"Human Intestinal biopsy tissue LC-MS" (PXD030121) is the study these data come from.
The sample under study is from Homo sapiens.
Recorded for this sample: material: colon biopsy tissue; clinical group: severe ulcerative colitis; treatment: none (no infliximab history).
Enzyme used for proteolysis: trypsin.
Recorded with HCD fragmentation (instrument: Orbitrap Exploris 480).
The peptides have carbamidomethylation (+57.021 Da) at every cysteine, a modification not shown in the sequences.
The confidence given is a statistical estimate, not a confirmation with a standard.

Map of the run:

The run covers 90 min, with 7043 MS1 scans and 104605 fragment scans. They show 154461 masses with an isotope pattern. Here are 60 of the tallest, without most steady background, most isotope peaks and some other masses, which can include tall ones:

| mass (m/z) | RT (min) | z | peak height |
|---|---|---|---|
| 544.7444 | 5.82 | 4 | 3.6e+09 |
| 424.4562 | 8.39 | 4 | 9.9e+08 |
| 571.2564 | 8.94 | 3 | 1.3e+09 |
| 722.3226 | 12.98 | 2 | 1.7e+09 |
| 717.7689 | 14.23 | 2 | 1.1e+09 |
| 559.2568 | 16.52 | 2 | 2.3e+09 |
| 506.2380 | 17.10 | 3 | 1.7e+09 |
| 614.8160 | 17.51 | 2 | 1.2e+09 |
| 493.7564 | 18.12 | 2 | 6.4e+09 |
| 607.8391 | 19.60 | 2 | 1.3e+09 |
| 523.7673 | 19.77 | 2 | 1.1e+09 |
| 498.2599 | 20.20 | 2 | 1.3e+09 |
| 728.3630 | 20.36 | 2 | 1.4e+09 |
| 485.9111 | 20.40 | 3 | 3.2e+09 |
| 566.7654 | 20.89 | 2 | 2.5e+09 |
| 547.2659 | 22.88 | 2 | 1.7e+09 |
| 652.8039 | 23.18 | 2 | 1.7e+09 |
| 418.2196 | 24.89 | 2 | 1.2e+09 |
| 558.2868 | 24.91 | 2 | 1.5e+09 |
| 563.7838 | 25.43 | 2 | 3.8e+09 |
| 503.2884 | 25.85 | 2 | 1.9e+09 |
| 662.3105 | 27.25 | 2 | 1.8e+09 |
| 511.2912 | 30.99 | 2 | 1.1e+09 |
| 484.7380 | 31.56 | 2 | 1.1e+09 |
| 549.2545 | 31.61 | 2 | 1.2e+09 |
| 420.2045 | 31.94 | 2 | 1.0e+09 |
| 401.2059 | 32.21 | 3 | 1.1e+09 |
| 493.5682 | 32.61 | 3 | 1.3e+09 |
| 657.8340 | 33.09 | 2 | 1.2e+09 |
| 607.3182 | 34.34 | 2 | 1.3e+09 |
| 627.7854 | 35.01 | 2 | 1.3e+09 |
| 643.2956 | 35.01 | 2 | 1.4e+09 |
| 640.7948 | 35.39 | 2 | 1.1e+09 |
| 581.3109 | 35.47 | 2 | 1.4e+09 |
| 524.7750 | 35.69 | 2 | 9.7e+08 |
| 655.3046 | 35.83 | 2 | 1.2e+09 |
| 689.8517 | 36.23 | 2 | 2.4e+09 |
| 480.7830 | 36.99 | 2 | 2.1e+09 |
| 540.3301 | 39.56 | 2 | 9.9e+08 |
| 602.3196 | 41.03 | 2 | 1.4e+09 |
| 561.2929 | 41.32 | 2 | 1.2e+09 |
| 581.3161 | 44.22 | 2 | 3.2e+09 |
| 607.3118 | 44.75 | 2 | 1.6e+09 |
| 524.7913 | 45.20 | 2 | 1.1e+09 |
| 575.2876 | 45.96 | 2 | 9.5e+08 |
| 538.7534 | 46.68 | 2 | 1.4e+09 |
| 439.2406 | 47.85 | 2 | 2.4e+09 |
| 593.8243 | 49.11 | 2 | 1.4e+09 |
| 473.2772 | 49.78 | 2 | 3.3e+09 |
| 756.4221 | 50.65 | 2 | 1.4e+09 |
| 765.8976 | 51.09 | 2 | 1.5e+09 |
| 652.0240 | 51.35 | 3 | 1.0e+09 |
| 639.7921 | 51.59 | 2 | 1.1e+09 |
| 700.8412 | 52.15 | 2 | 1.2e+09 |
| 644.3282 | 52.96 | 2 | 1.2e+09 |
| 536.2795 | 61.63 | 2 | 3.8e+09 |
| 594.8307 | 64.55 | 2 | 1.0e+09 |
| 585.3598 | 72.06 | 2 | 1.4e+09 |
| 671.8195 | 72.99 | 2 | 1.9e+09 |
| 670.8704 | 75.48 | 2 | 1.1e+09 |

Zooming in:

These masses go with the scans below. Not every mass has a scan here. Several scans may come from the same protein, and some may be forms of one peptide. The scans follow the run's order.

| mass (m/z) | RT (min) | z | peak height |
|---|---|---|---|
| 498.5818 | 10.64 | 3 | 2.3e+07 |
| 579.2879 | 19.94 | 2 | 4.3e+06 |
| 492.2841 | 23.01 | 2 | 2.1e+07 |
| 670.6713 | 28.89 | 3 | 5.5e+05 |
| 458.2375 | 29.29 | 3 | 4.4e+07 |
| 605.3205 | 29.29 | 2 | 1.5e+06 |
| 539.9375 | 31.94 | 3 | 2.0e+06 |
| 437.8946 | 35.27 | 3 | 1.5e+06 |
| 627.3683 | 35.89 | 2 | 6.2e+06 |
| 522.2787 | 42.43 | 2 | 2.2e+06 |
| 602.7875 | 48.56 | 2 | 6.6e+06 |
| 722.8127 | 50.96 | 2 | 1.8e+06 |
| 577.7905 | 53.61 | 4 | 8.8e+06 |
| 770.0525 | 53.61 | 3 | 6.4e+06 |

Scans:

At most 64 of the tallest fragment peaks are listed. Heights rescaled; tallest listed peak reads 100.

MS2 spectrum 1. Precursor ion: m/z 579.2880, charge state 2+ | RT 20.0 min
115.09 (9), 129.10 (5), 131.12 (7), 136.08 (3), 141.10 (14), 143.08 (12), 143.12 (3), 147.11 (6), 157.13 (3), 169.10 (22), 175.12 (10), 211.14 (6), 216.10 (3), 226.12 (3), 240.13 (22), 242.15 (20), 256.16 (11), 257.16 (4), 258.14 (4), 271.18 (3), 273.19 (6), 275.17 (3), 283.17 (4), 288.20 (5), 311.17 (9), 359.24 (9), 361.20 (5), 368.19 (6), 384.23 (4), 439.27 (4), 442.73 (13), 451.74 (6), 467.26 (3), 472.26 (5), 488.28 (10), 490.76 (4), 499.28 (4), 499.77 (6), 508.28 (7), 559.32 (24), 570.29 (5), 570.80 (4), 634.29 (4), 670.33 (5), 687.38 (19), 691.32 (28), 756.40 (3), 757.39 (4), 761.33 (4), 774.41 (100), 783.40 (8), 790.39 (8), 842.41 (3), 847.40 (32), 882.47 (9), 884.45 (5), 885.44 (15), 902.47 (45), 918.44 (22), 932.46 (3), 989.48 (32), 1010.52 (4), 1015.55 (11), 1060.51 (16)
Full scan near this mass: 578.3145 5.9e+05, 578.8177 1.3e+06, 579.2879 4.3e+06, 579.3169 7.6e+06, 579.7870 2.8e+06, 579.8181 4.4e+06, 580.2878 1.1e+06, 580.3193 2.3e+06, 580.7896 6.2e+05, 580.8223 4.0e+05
Ranked matches:
1. PAAAGVGSGEWR	99%
Protein: Ras-interacting protein 1 (RASIP1, Q5U651)
Fragment assignments: a2 (141.10), b2 (169.10), y1 (175.12), b3 (240.13), a4 (283.17), b4 (311.17), y2 (361.20), b5 (368.19), a6 (439.27), b6 (467.26), y5 (634.29), y6 (691.32), y7 (790.39), y8 (847.40), y9 (918.44), y10 (989.48), y11 (1060.51)

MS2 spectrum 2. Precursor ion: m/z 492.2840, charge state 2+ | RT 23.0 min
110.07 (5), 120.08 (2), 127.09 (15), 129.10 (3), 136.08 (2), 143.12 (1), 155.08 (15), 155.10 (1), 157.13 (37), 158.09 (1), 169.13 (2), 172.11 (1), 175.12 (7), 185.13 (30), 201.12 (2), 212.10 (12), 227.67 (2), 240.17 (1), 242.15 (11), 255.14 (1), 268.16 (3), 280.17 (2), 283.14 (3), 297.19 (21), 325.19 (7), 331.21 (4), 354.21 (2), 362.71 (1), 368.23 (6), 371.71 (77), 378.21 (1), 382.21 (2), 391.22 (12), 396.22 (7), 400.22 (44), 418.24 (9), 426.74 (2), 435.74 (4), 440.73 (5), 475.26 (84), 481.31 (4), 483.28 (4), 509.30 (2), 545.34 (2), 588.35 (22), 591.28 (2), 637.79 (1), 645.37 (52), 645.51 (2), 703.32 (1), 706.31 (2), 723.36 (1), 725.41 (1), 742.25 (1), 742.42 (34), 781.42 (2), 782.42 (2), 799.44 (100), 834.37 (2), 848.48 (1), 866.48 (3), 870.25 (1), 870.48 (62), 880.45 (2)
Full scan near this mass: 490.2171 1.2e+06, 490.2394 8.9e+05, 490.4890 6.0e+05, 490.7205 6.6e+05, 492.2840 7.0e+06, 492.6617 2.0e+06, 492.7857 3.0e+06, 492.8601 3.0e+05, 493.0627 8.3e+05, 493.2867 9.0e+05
Ranked matches:
1. IAGPGLGSGVR	99%
Protein: Filamin-B (FLNB, O75369)
Fragment assignments: internal GP-CO (127.09), internal GP (155.08), a2 (157.13), y1-NH3 (158.09), y1 (175.12), b2 (185.13), internal GPG (212.10), b3 (242.15), internal PGL (268.16), internal AGPG (283.14), internal GPGL (325.19), y3 (331.21), y8-H2O²⁺ (362.71), a5 (368.23), y8²⁺ (371.71), b5-H2O (378.21), y9-H2O²⁺ (391.22), b5 (396.22), y9²⁺ (400.22), y4 (418.24), y10-H2O²⁺ (426.74), y10²⁺ (435.74), y5 (475.26), precursor-H2O²⁺ (483.28), b6 (509.30), y6 (588.35), y7 (645.37), y8 (742.42), y9-H2O (781.42), y9-NH3 (782.42), y9 (799.44), y10 (870.48)

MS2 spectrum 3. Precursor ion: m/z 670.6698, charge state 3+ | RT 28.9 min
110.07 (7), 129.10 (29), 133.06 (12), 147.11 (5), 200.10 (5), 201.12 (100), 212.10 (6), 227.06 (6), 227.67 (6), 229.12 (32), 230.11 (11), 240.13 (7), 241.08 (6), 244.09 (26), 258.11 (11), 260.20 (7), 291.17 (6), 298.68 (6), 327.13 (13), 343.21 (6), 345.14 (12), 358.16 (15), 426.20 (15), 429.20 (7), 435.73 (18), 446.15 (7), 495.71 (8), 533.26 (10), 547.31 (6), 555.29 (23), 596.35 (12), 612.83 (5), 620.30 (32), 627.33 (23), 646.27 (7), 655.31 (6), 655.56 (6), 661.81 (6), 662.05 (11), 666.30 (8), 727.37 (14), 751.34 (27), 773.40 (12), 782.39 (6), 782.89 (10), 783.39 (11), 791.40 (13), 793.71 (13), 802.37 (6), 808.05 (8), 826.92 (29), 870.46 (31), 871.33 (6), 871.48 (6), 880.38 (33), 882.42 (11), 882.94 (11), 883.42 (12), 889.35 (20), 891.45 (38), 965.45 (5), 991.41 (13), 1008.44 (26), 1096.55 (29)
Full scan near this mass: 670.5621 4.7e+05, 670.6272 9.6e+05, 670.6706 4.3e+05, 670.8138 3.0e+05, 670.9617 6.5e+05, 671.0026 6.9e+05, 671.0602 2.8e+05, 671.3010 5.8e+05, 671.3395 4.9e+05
Ranked matches:
1. DIEAQTQKPEPPESAEKL	99%
Protein: Phostensin (PPP1R18, Q6NYC8)
Fragment assignments: internal AQ (200.10), a2 (201.12), internal QT-H2O (212.10), b2 (229.12), internal QT (230.11), y2 (260.20), b3 (358.16), b4 (429.20), y8²⁺ (435.73), y5 (547.31), y11²⁺ (612.83), y13²⁺ (727.37), y7 (773.40), y14-H2O²⁺ (782.39), y14-NH3²⁺ (782.89), y14-NH3²⁺ 13C (783.39), y14²⁺ (791.40), b15-H2O²⁺ (802.37), y15²⁺ (826.92), y8 (870.46), y16-NH3²⁺ (882.94), y16²⁺ (891.45), y10 (1096.55)

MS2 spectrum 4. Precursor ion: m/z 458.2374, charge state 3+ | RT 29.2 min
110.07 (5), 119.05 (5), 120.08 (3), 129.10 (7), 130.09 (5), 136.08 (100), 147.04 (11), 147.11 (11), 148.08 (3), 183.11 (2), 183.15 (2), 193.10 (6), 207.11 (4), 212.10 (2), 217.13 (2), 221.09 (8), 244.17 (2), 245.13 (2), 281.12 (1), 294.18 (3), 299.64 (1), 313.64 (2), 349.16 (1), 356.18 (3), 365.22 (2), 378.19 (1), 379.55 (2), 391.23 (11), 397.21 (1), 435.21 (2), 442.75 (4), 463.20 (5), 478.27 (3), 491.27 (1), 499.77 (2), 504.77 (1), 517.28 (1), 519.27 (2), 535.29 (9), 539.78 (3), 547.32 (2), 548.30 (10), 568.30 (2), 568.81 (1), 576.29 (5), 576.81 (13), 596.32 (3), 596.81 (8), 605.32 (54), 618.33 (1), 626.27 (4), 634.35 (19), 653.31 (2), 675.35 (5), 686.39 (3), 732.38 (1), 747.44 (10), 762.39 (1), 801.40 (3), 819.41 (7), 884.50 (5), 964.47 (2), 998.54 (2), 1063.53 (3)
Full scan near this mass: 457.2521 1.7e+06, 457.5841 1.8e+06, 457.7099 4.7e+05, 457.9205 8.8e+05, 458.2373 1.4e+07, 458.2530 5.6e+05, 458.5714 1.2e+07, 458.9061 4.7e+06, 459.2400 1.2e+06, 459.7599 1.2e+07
Ranked matches:
1. YGGPNHIVGSPFK	99%
Protein: Filamin-B (FLNB, O75369)
Fragment assignments: imm. H (110.07), imm. F (120.08), y1-H2O (129.10), y1-NH3 (130.09), imm. Y (136.08), y1 (147.11), a2 (193.10), internal PN (212.10), internal PF-CO (217.13), b2 (221.09), internal PF (245.13), y2 (294.18), b6²⁺ (313.64), internal PNH (349.16), y7-H2O²⁺ (365.22), y3 (391.23), y8²⁺ (442.75), y4 (478.27), y9²⁺ (499.77), y5-H2O (517.28), y5 (535.29), y10-NH3²⁺ (539.78), y10²⁺ (548.30), y11-NH3²⁺ (568.30), y11²⁺ (576.81), y12-NH3²⁺ (596.81), y12²⁺ (605.32), internal PNHIVG (618.33), b6 (626.27), y6 (634.35), y7 (747.44), y8 (884.50), y9 (998.54)

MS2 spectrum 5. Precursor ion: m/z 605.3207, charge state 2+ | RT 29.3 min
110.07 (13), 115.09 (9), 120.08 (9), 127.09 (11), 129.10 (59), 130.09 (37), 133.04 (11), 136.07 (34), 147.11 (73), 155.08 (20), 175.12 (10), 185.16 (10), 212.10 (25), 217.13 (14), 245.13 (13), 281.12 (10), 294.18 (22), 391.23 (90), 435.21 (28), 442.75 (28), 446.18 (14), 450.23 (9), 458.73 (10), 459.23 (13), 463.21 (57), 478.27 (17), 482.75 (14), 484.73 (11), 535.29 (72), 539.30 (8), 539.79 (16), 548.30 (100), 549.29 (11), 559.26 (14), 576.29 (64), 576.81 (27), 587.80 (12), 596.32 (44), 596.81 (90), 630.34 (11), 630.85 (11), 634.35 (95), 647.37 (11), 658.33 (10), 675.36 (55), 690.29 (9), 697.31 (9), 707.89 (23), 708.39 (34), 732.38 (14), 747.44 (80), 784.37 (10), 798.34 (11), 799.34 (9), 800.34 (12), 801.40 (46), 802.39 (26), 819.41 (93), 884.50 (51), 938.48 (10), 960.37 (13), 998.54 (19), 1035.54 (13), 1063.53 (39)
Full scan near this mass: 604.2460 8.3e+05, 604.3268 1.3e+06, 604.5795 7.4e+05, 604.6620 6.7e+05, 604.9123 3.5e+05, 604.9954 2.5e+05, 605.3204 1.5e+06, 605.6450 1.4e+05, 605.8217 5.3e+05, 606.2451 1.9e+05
Against scan 4, the neutral mass is about 163.06 Da lighter. The two peak together, so the shorter may have broken off the longer in the ion source. Shared peaks include scan 4's y5, y6, y7, y8, y8²⁺, y9, y10²⁺ and y11²⁺. Shifted by that mass: that scan's b6 to 463.21 (b5 here).
Ranked matches:
1. GGPNHIVGSPFK	99%
Protein: Filamin-B (FLNB, O75369)
Fragment assignments: imm. H (110.07), imm. F (120.08), internal GP-CO (127.09), y1-H2O (129.10), y1-NH3 (130.09), y1 (147.11), internal GP (155.08), b3 (212.10), internal PF-CO (217.13), internal PF (245.13), y2 (294.18), y3 (391.23), a5 (435.21), y8²⁺ (442.75), b5-NH3 (446.18), b10²⁺ (458.73), b5 (463.21), y4 (478.27), y5 (535.29), y10-H2O²⁺ (539.30), y10-NH3²⁺ (539.79), y10²⁺ (548.30), b6-NH3 (559.26), b6 (576.29), y11²⁺ (576.81), precursor-H2O²⁺ (596.32), precursor-NH3²⁺ (596.81), y6 (634.35), b7-NH3 (658.33), b7 (675.36), b8 (732.38), y7 (747.44), b9-H2O (801.40), b9-NH3 (802.39), b9 (819.41), y8 (884.50), y9 (998.54), a11 (1035.54), b11 (1063.53)

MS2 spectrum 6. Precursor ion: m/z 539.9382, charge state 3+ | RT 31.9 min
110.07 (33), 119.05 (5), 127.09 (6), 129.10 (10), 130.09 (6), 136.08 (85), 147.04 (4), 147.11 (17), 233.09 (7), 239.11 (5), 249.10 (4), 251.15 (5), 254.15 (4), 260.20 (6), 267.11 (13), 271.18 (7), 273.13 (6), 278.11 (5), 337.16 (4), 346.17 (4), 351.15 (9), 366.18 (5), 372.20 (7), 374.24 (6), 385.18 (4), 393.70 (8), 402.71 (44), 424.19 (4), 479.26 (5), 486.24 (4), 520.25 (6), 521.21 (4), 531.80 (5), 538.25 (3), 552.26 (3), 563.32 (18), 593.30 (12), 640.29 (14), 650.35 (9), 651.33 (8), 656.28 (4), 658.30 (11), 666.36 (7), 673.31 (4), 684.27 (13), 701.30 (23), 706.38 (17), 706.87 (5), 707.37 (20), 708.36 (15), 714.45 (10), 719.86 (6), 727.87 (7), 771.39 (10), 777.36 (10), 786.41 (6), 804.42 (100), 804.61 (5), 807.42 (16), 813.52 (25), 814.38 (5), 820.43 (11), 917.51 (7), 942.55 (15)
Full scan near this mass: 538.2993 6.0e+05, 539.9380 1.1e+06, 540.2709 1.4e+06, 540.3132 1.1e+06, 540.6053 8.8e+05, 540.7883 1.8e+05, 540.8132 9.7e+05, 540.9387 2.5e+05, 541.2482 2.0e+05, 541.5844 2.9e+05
Ranked matches:
1. YNDK(+43.01)HIPGSPFTAK	75%
2. (+43.01)-YNDKHIPGSPFTAK	5%
These differ only in where the modification sits.
Protein: Filamin-B (FLNB, O75369), if the peptide is right
Fragment assignments (first sequence): imm. H (110.07), y1-H2O (129.10), y1-NH3 (130.09), imm. Y (136.08), y1 (147.11), internal HI (251.15), b2 (278.11), b5²⁺ (351.15), y8²⁺ (402.71), internal DK(+43.01)H (424.19), internal PGSPF (486.24), y5 (563.32), y6 (650.35), b5-NH3 (684.27), b5 (701.30), y7 (707.37), y13²⁺ (727.87), y8-H2O (786.41), y8 (804.42), b6 (814.38), y9 (917.51)

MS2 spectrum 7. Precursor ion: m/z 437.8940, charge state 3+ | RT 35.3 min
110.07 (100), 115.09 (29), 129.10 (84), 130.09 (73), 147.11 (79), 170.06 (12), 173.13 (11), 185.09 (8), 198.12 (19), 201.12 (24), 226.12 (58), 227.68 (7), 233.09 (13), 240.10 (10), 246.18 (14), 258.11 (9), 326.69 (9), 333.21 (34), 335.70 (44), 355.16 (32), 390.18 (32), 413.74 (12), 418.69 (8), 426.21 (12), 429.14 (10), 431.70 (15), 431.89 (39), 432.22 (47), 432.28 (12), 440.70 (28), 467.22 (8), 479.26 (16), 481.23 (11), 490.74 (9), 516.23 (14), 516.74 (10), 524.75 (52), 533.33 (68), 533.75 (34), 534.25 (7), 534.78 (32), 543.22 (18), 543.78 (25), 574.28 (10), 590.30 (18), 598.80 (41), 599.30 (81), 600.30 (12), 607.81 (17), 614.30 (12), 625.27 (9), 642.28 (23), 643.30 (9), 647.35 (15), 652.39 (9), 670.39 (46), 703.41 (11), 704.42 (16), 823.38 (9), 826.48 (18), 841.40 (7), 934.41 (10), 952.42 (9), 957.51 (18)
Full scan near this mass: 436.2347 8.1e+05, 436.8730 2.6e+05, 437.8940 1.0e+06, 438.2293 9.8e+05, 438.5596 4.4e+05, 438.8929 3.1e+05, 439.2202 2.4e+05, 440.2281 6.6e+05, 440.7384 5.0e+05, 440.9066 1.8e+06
Ranked matches:
1. PQEMGVHTVSVK	99%
Protein: Filamin-B (FLNB, O75369)
Fragment assignments: imm. H (110.07), y1-H2O (129.10), y1-NH3 (130.09), y1 (147.11), internal TV-CO (173.13), a2 (198.12), internal TV (201.12), b2 (226.12), internal QE-H2O (240.10), y2 (246.18), internal QE (258.11), y6-H2O²⁺ (326.69), y3 (333.21), y6²⁺ (335.70), b3 (355.16), b7²⁺ (390.18), y8²⁺ (413.74), b8-H2O²⁺ (431.70), precursor-H2O³⁺ (431.89), precursor-NH3³⁺ (432.22), y4 (432.28), b8²⁺ (440.70), y9²⁺ (479.26), b9-H2O²⁺ (481.23), b10-H2O²⁺ (524.75), y5 (533.33), b10²⁺ (533.75), y10-H2O²⁺ (534.78), b5 (543.22), y10²⁺ (543.78), b11-H2O²⁺ (574.28), y11-H2O²⁺ (598.80), y11-NH3²⁺ (599.30), y11²⁺ (607.81), a6 (614.30), b6-NH3 (625.27), b6 (642.28), y6-H2O (652.39), y6 (670.39), y8 (826.48), y9 (957.51)

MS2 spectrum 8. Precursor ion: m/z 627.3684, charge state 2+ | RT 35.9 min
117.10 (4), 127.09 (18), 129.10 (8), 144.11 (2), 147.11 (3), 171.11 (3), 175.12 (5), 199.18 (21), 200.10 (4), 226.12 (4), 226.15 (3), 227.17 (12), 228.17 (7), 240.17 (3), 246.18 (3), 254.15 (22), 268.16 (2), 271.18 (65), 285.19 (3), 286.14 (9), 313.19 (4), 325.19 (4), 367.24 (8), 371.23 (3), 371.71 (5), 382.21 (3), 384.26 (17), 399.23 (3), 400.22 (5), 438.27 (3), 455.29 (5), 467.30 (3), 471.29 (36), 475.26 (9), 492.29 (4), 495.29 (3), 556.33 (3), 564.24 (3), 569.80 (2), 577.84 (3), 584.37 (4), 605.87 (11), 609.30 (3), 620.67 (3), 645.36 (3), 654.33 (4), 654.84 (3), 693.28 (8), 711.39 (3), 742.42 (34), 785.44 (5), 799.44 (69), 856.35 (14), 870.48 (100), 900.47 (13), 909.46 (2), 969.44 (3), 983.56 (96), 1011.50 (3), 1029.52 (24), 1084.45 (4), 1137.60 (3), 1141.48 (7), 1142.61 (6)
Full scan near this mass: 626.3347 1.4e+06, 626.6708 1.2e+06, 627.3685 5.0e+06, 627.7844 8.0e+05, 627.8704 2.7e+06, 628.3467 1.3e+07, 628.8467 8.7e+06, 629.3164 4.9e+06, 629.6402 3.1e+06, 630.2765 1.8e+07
Relative to scan 2, this peptide measures about 270.17 Da heavier. Recurring here: scan 2's y1, y5, y7, y8, y8²⁺, y9, y9²⁺ and y10. Shifted by that mass: that scan's b2 to 455.29 (b4 here).
Ranked matches:
1. VK(+43.01)IAGPGLGSGVR	80%
2. (+43.01)-VKIAGPGLGSGVR	10%
These differ only in where the modification sits.
Protein: Filamin-B (FLNB, O75369)
Fragment assignments (first sequence): internal GL (171.11), y1 (175.12), internal AGP (226.12), b2-NH3 (254.15), internal PGL (268.16), b2 (271.18), internal K(+43.01)I (285.19), b7-NH3²⁺ (325.19), b3-NH3 (367.24), y8²⁺ (371.71), b3 (384.26), y9²⁺ (400.22), b4-NH3 (438.27), b4 (455.29), y5 (475.26), y11²⁺ (492.29), b5-NH3 (495.29), y12²⁺ (577.84), y7 (645.36), y8 (742.42), y9 (799.44), y10 (870.48), y11 (983.56)

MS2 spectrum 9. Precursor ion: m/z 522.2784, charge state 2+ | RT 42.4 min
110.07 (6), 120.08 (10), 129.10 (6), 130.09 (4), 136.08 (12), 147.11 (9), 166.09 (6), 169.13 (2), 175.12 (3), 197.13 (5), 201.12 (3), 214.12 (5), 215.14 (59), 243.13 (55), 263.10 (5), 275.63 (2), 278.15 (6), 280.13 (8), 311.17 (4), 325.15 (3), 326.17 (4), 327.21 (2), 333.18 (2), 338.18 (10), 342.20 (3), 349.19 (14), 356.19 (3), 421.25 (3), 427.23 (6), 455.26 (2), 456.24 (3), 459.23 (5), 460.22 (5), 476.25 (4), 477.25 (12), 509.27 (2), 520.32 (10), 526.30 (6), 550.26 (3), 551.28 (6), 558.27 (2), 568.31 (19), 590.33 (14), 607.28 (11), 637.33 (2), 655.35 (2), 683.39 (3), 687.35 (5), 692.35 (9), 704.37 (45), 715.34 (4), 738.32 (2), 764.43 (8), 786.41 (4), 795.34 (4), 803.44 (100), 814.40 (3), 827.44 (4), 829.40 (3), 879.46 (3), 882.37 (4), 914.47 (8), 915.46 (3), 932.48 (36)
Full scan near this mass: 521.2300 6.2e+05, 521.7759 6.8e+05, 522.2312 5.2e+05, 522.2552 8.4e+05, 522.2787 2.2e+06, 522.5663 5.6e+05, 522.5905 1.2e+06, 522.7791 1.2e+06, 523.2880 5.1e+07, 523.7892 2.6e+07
Ranked matches:
1. KNPEVPVNF	85%
Protein: High mobility group protein B3 (HMGB3, O15347)
Fragment assignments: imm. F (120.08), y1 (166.09), y2-NH3 (263.10), y2 (280.13), b6²⁺ (333.18), y4 (476.25), b5-NH3 (551.28), b5 (568.31), b7 (764.43), y8 (915.46)

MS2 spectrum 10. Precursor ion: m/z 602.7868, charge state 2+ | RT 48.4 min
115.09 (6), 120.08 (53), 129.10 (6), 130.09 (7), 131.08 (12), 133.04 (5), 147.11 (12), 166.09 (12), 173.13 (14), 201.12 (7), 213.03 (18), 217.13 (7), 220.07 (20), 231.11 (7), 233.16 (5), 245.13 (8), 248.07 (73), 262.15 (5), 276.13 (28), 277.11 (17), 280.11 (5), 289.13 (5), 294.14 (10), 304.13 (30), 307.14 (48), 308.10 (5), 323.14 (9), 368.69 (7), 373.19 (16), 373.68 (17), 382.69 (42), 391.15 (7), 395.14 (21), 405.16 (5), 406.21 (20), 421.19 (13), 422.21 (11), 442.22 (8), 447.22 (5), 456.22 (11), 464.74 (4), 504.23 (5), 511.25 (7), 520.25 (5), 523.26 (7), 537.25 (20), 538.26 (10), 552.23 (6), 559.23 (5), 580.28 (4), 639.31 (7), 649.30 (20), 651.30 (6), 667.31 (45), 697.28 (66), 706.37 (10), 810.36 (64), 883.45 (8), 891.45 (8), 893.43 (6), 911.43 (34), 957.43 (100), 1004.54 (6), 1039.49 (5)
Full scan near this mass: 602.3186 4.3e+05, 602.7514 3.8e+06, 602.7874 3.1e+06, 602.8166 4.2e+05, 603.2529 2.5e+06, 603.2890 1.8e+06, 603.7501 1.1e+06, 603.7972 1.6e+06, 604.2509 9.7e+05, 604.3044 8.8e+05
Ranked matches:
1. GQHVTGSPFQF	99%
Protein: Filamin-B (FLNB, O75369)
Fragment assignments: imm. F (120.08), y1 (166.09), y2-H2O (276.13), y2-NH3 (277.11), y2 (294.14), b3 (323.14), internal PFQ (373.19), b8-H2O²⁺ (373.68), b8²⁺ (382.69), b4 (422.21), b9-H2O²⁺ (447.22), b9²⁺ (456.22), b10-H2O²⁺ (511.25), b10²⁺ (520.25), b5 (523.26), y4 (538.26), b6 (580.28), a7 (639.31), b7-H2O (649.30), b7 (667.31), b9-H2O (893.43), b9 (911.43), b10 (1039.49)

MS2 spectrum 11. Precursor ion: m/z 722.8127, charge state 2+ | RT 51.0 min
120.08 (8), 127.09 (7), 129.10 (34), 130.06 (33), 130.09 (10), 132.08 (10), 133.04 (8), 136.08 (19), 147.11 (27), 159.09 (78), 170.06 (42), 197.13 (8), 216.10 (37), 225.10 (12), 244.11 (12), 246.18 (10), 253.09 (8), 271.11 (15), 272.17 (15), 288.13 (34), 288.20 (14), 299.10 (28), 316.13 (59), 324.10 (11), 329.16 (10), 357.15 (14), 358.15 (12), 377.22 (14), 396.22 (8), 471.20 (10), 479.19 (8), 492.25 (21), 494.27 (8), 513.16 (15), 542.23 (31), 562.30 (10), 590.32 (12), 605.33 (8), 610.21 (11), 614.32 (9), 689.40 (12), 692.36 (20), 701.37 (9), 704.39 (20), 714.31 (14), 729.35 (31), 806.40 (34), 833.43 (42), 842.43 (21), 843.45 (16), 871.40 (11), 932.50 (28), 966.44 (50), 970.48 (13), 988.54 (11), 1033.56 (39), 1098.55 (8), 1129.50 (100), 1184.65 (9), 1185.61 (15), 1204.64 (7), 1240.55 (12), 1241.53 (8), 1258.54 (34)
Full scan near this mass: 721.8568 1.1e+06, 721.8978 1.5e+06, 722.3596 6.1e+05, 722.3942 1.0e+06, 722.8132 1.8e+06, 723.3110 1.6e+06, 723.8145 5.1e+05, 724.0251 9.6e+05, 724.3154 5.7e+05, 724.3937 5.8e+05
Ranked matches:
1. WEYCNSLDMVK	99%
Protein: TBC1 domain family member 2B (TBC1D2B, Q9UPU7)
Fragment assignments: y1-H2O (129.10), y1-NH3 (130.09), imm. C(cam) (133.04), imm. Y (136.08), y1 (147.11), imm. W (159.09), y2 (246.18), a2 (288.13), b2 (316.13), internal YC (324.10), y3 (377.22), b3 (479.19), y4 (492.25), y5 (605.33), y6 (692.36), precursor-NH3²⁺ (714.31), y7 (806.40), y8 (966.44), y9 (1129.50), y10-H2O (1240.55), y10-NH3 (1241.53), y10 (1258.54)

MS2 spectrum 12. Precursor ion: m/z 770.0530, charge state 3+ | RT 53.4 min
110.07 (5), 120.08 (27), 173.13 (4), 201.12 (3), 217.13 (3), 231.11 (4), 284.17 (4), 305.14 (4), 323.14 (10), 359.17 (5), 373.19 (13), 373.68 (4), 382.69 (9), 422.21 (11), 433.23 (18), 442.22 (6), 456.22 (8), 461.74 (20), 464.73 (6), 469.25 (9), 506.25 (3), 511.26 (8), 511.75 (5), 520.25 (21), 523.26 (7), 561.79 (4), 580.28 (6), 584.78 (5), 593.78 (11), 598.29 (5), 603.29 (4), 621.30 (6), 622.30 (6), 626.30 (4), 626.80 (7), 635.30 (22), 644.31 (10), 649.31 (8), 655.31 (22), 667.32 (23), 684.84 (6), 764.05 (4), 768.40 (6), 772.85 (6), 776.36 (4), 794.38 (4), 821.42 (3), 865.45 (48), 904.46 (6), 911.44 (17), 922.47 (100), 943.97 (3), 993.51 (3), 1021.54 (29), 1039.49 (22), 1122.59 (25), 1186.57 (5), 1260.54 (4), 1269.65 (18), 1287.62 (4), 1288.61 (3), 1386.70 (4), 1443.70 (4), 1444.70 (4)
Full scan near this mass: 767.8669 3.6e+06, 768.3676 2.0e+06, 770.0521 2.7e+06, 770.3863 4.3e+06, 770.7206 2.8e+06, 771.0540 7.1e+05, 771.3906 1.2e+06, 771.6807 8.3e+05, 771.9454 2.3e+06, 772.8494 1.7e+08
Compared with scan 10, this peptide measures about 1103.58 Da heavier. The peaks in common include that scan's b5, b6, b7, b8²⁺, b9, b9²⁺, b10 and b10²⁺. Shifted by that mass: scan 10's y1 to 1269.65 (y13 here).
Ranked matches:
1. GQHVTGSPFQFTVGPLGEGGAHK	99%
Protein: Filamin-B (FLNB, O75369)
Fragment assignments: imm. H (110.07), imm. F (120.08), internal VT-CO (173.13), internal VT (201.12), y2 (284.17), b3-H2O (305.14), b3 (323.14), internal PFQ (373.19), b8-H2O²⁺ (373.68), b8²⁺ (382.69), b4 (422.21), y9²⁺ (433.23), b9²⁺ (456.22), y10²⁺ (461.74), y5 (469.25), b10²⁺ (520.25), b5 (523.26), y12²⁺ (561.79), b6 (580.28), b11-H2O²⁺ (584.78), b11²⁺ (593.78), y6 (598.29), internal PFQFT (621.30), b12-H2O²⁺ (635.30), b12²⁺ (644.31), b7-H2O (649.31), y7 (655.31), b7 (667.32), b13-H2O²⁺ (684.84), precursor-H2O³⁺ (764.05), y8 (768.40), y16²⁺ (821.42), y9 (865.45), y10-H2O (904.46), b9 (911.44), y10 (922.47), y19²⁺ (943.97), y20²⁺ (993.51), y11 (1021.54), b10 (1039.49), y12 (1122.59), b11 (1186.57), y13 (1269.65), b12 (1287.62), b14 (1443.70), b14 13C (1444.70)

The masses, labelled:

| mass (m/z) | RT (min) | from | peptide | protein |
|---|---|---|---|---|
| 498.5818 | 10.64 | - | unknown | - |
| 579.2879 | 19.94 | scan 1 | PAAAGVGSGEWR | RASIP1 |
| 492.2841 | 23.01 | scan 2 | IAGPGLGSGVR | FLNB |
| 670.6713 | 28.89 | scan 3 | DIEAQTQKPEPPESAEKL | PPP1R18 |
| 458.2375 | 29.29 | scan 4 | YGGPNHIVGSPFK | FLNB |
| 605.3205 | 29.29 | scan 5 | GGPNHIVGSPFK | FLNB |
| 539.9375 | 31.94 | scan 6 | YNDK(+43.01)HIPGSPFTAK (uncertain) | FLNB, if the peptide is right |
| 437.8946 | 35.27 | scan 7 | PQEMGVHTVSVK | FLNB |
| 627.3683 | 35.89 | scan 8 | VK(+43.01)IAGPGLGSGVR (site uncertain) | FLNB |
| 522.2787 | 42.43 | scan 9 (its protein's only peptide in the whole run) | KNPEVPVNF | HMGB3 (rests on one peptide) |
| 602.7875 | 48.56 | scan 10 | GQHVTGSPFQF | FLNB |
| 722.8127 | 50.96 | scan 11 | WEYCNSLDMVK | TBC1D2B |
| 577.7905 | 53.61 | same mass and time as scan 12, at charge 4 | GQHVTGSPFQFTVGPLGEGGAHK | FLNB |
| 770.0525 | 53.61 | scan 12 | GQHVTGSPFQFTVGPLGEGGAHK | FLNB |

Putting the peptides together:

- Scans 2, 4, 5, 7, 8, 10 and 12: 7 peptides of Filamin-B (FLNB, O75369). These scans cover residues 1424-1436, 2159-2170, 2173-2195 and 2456-2468 of its 2602 residues. Scan 6 may belong here too.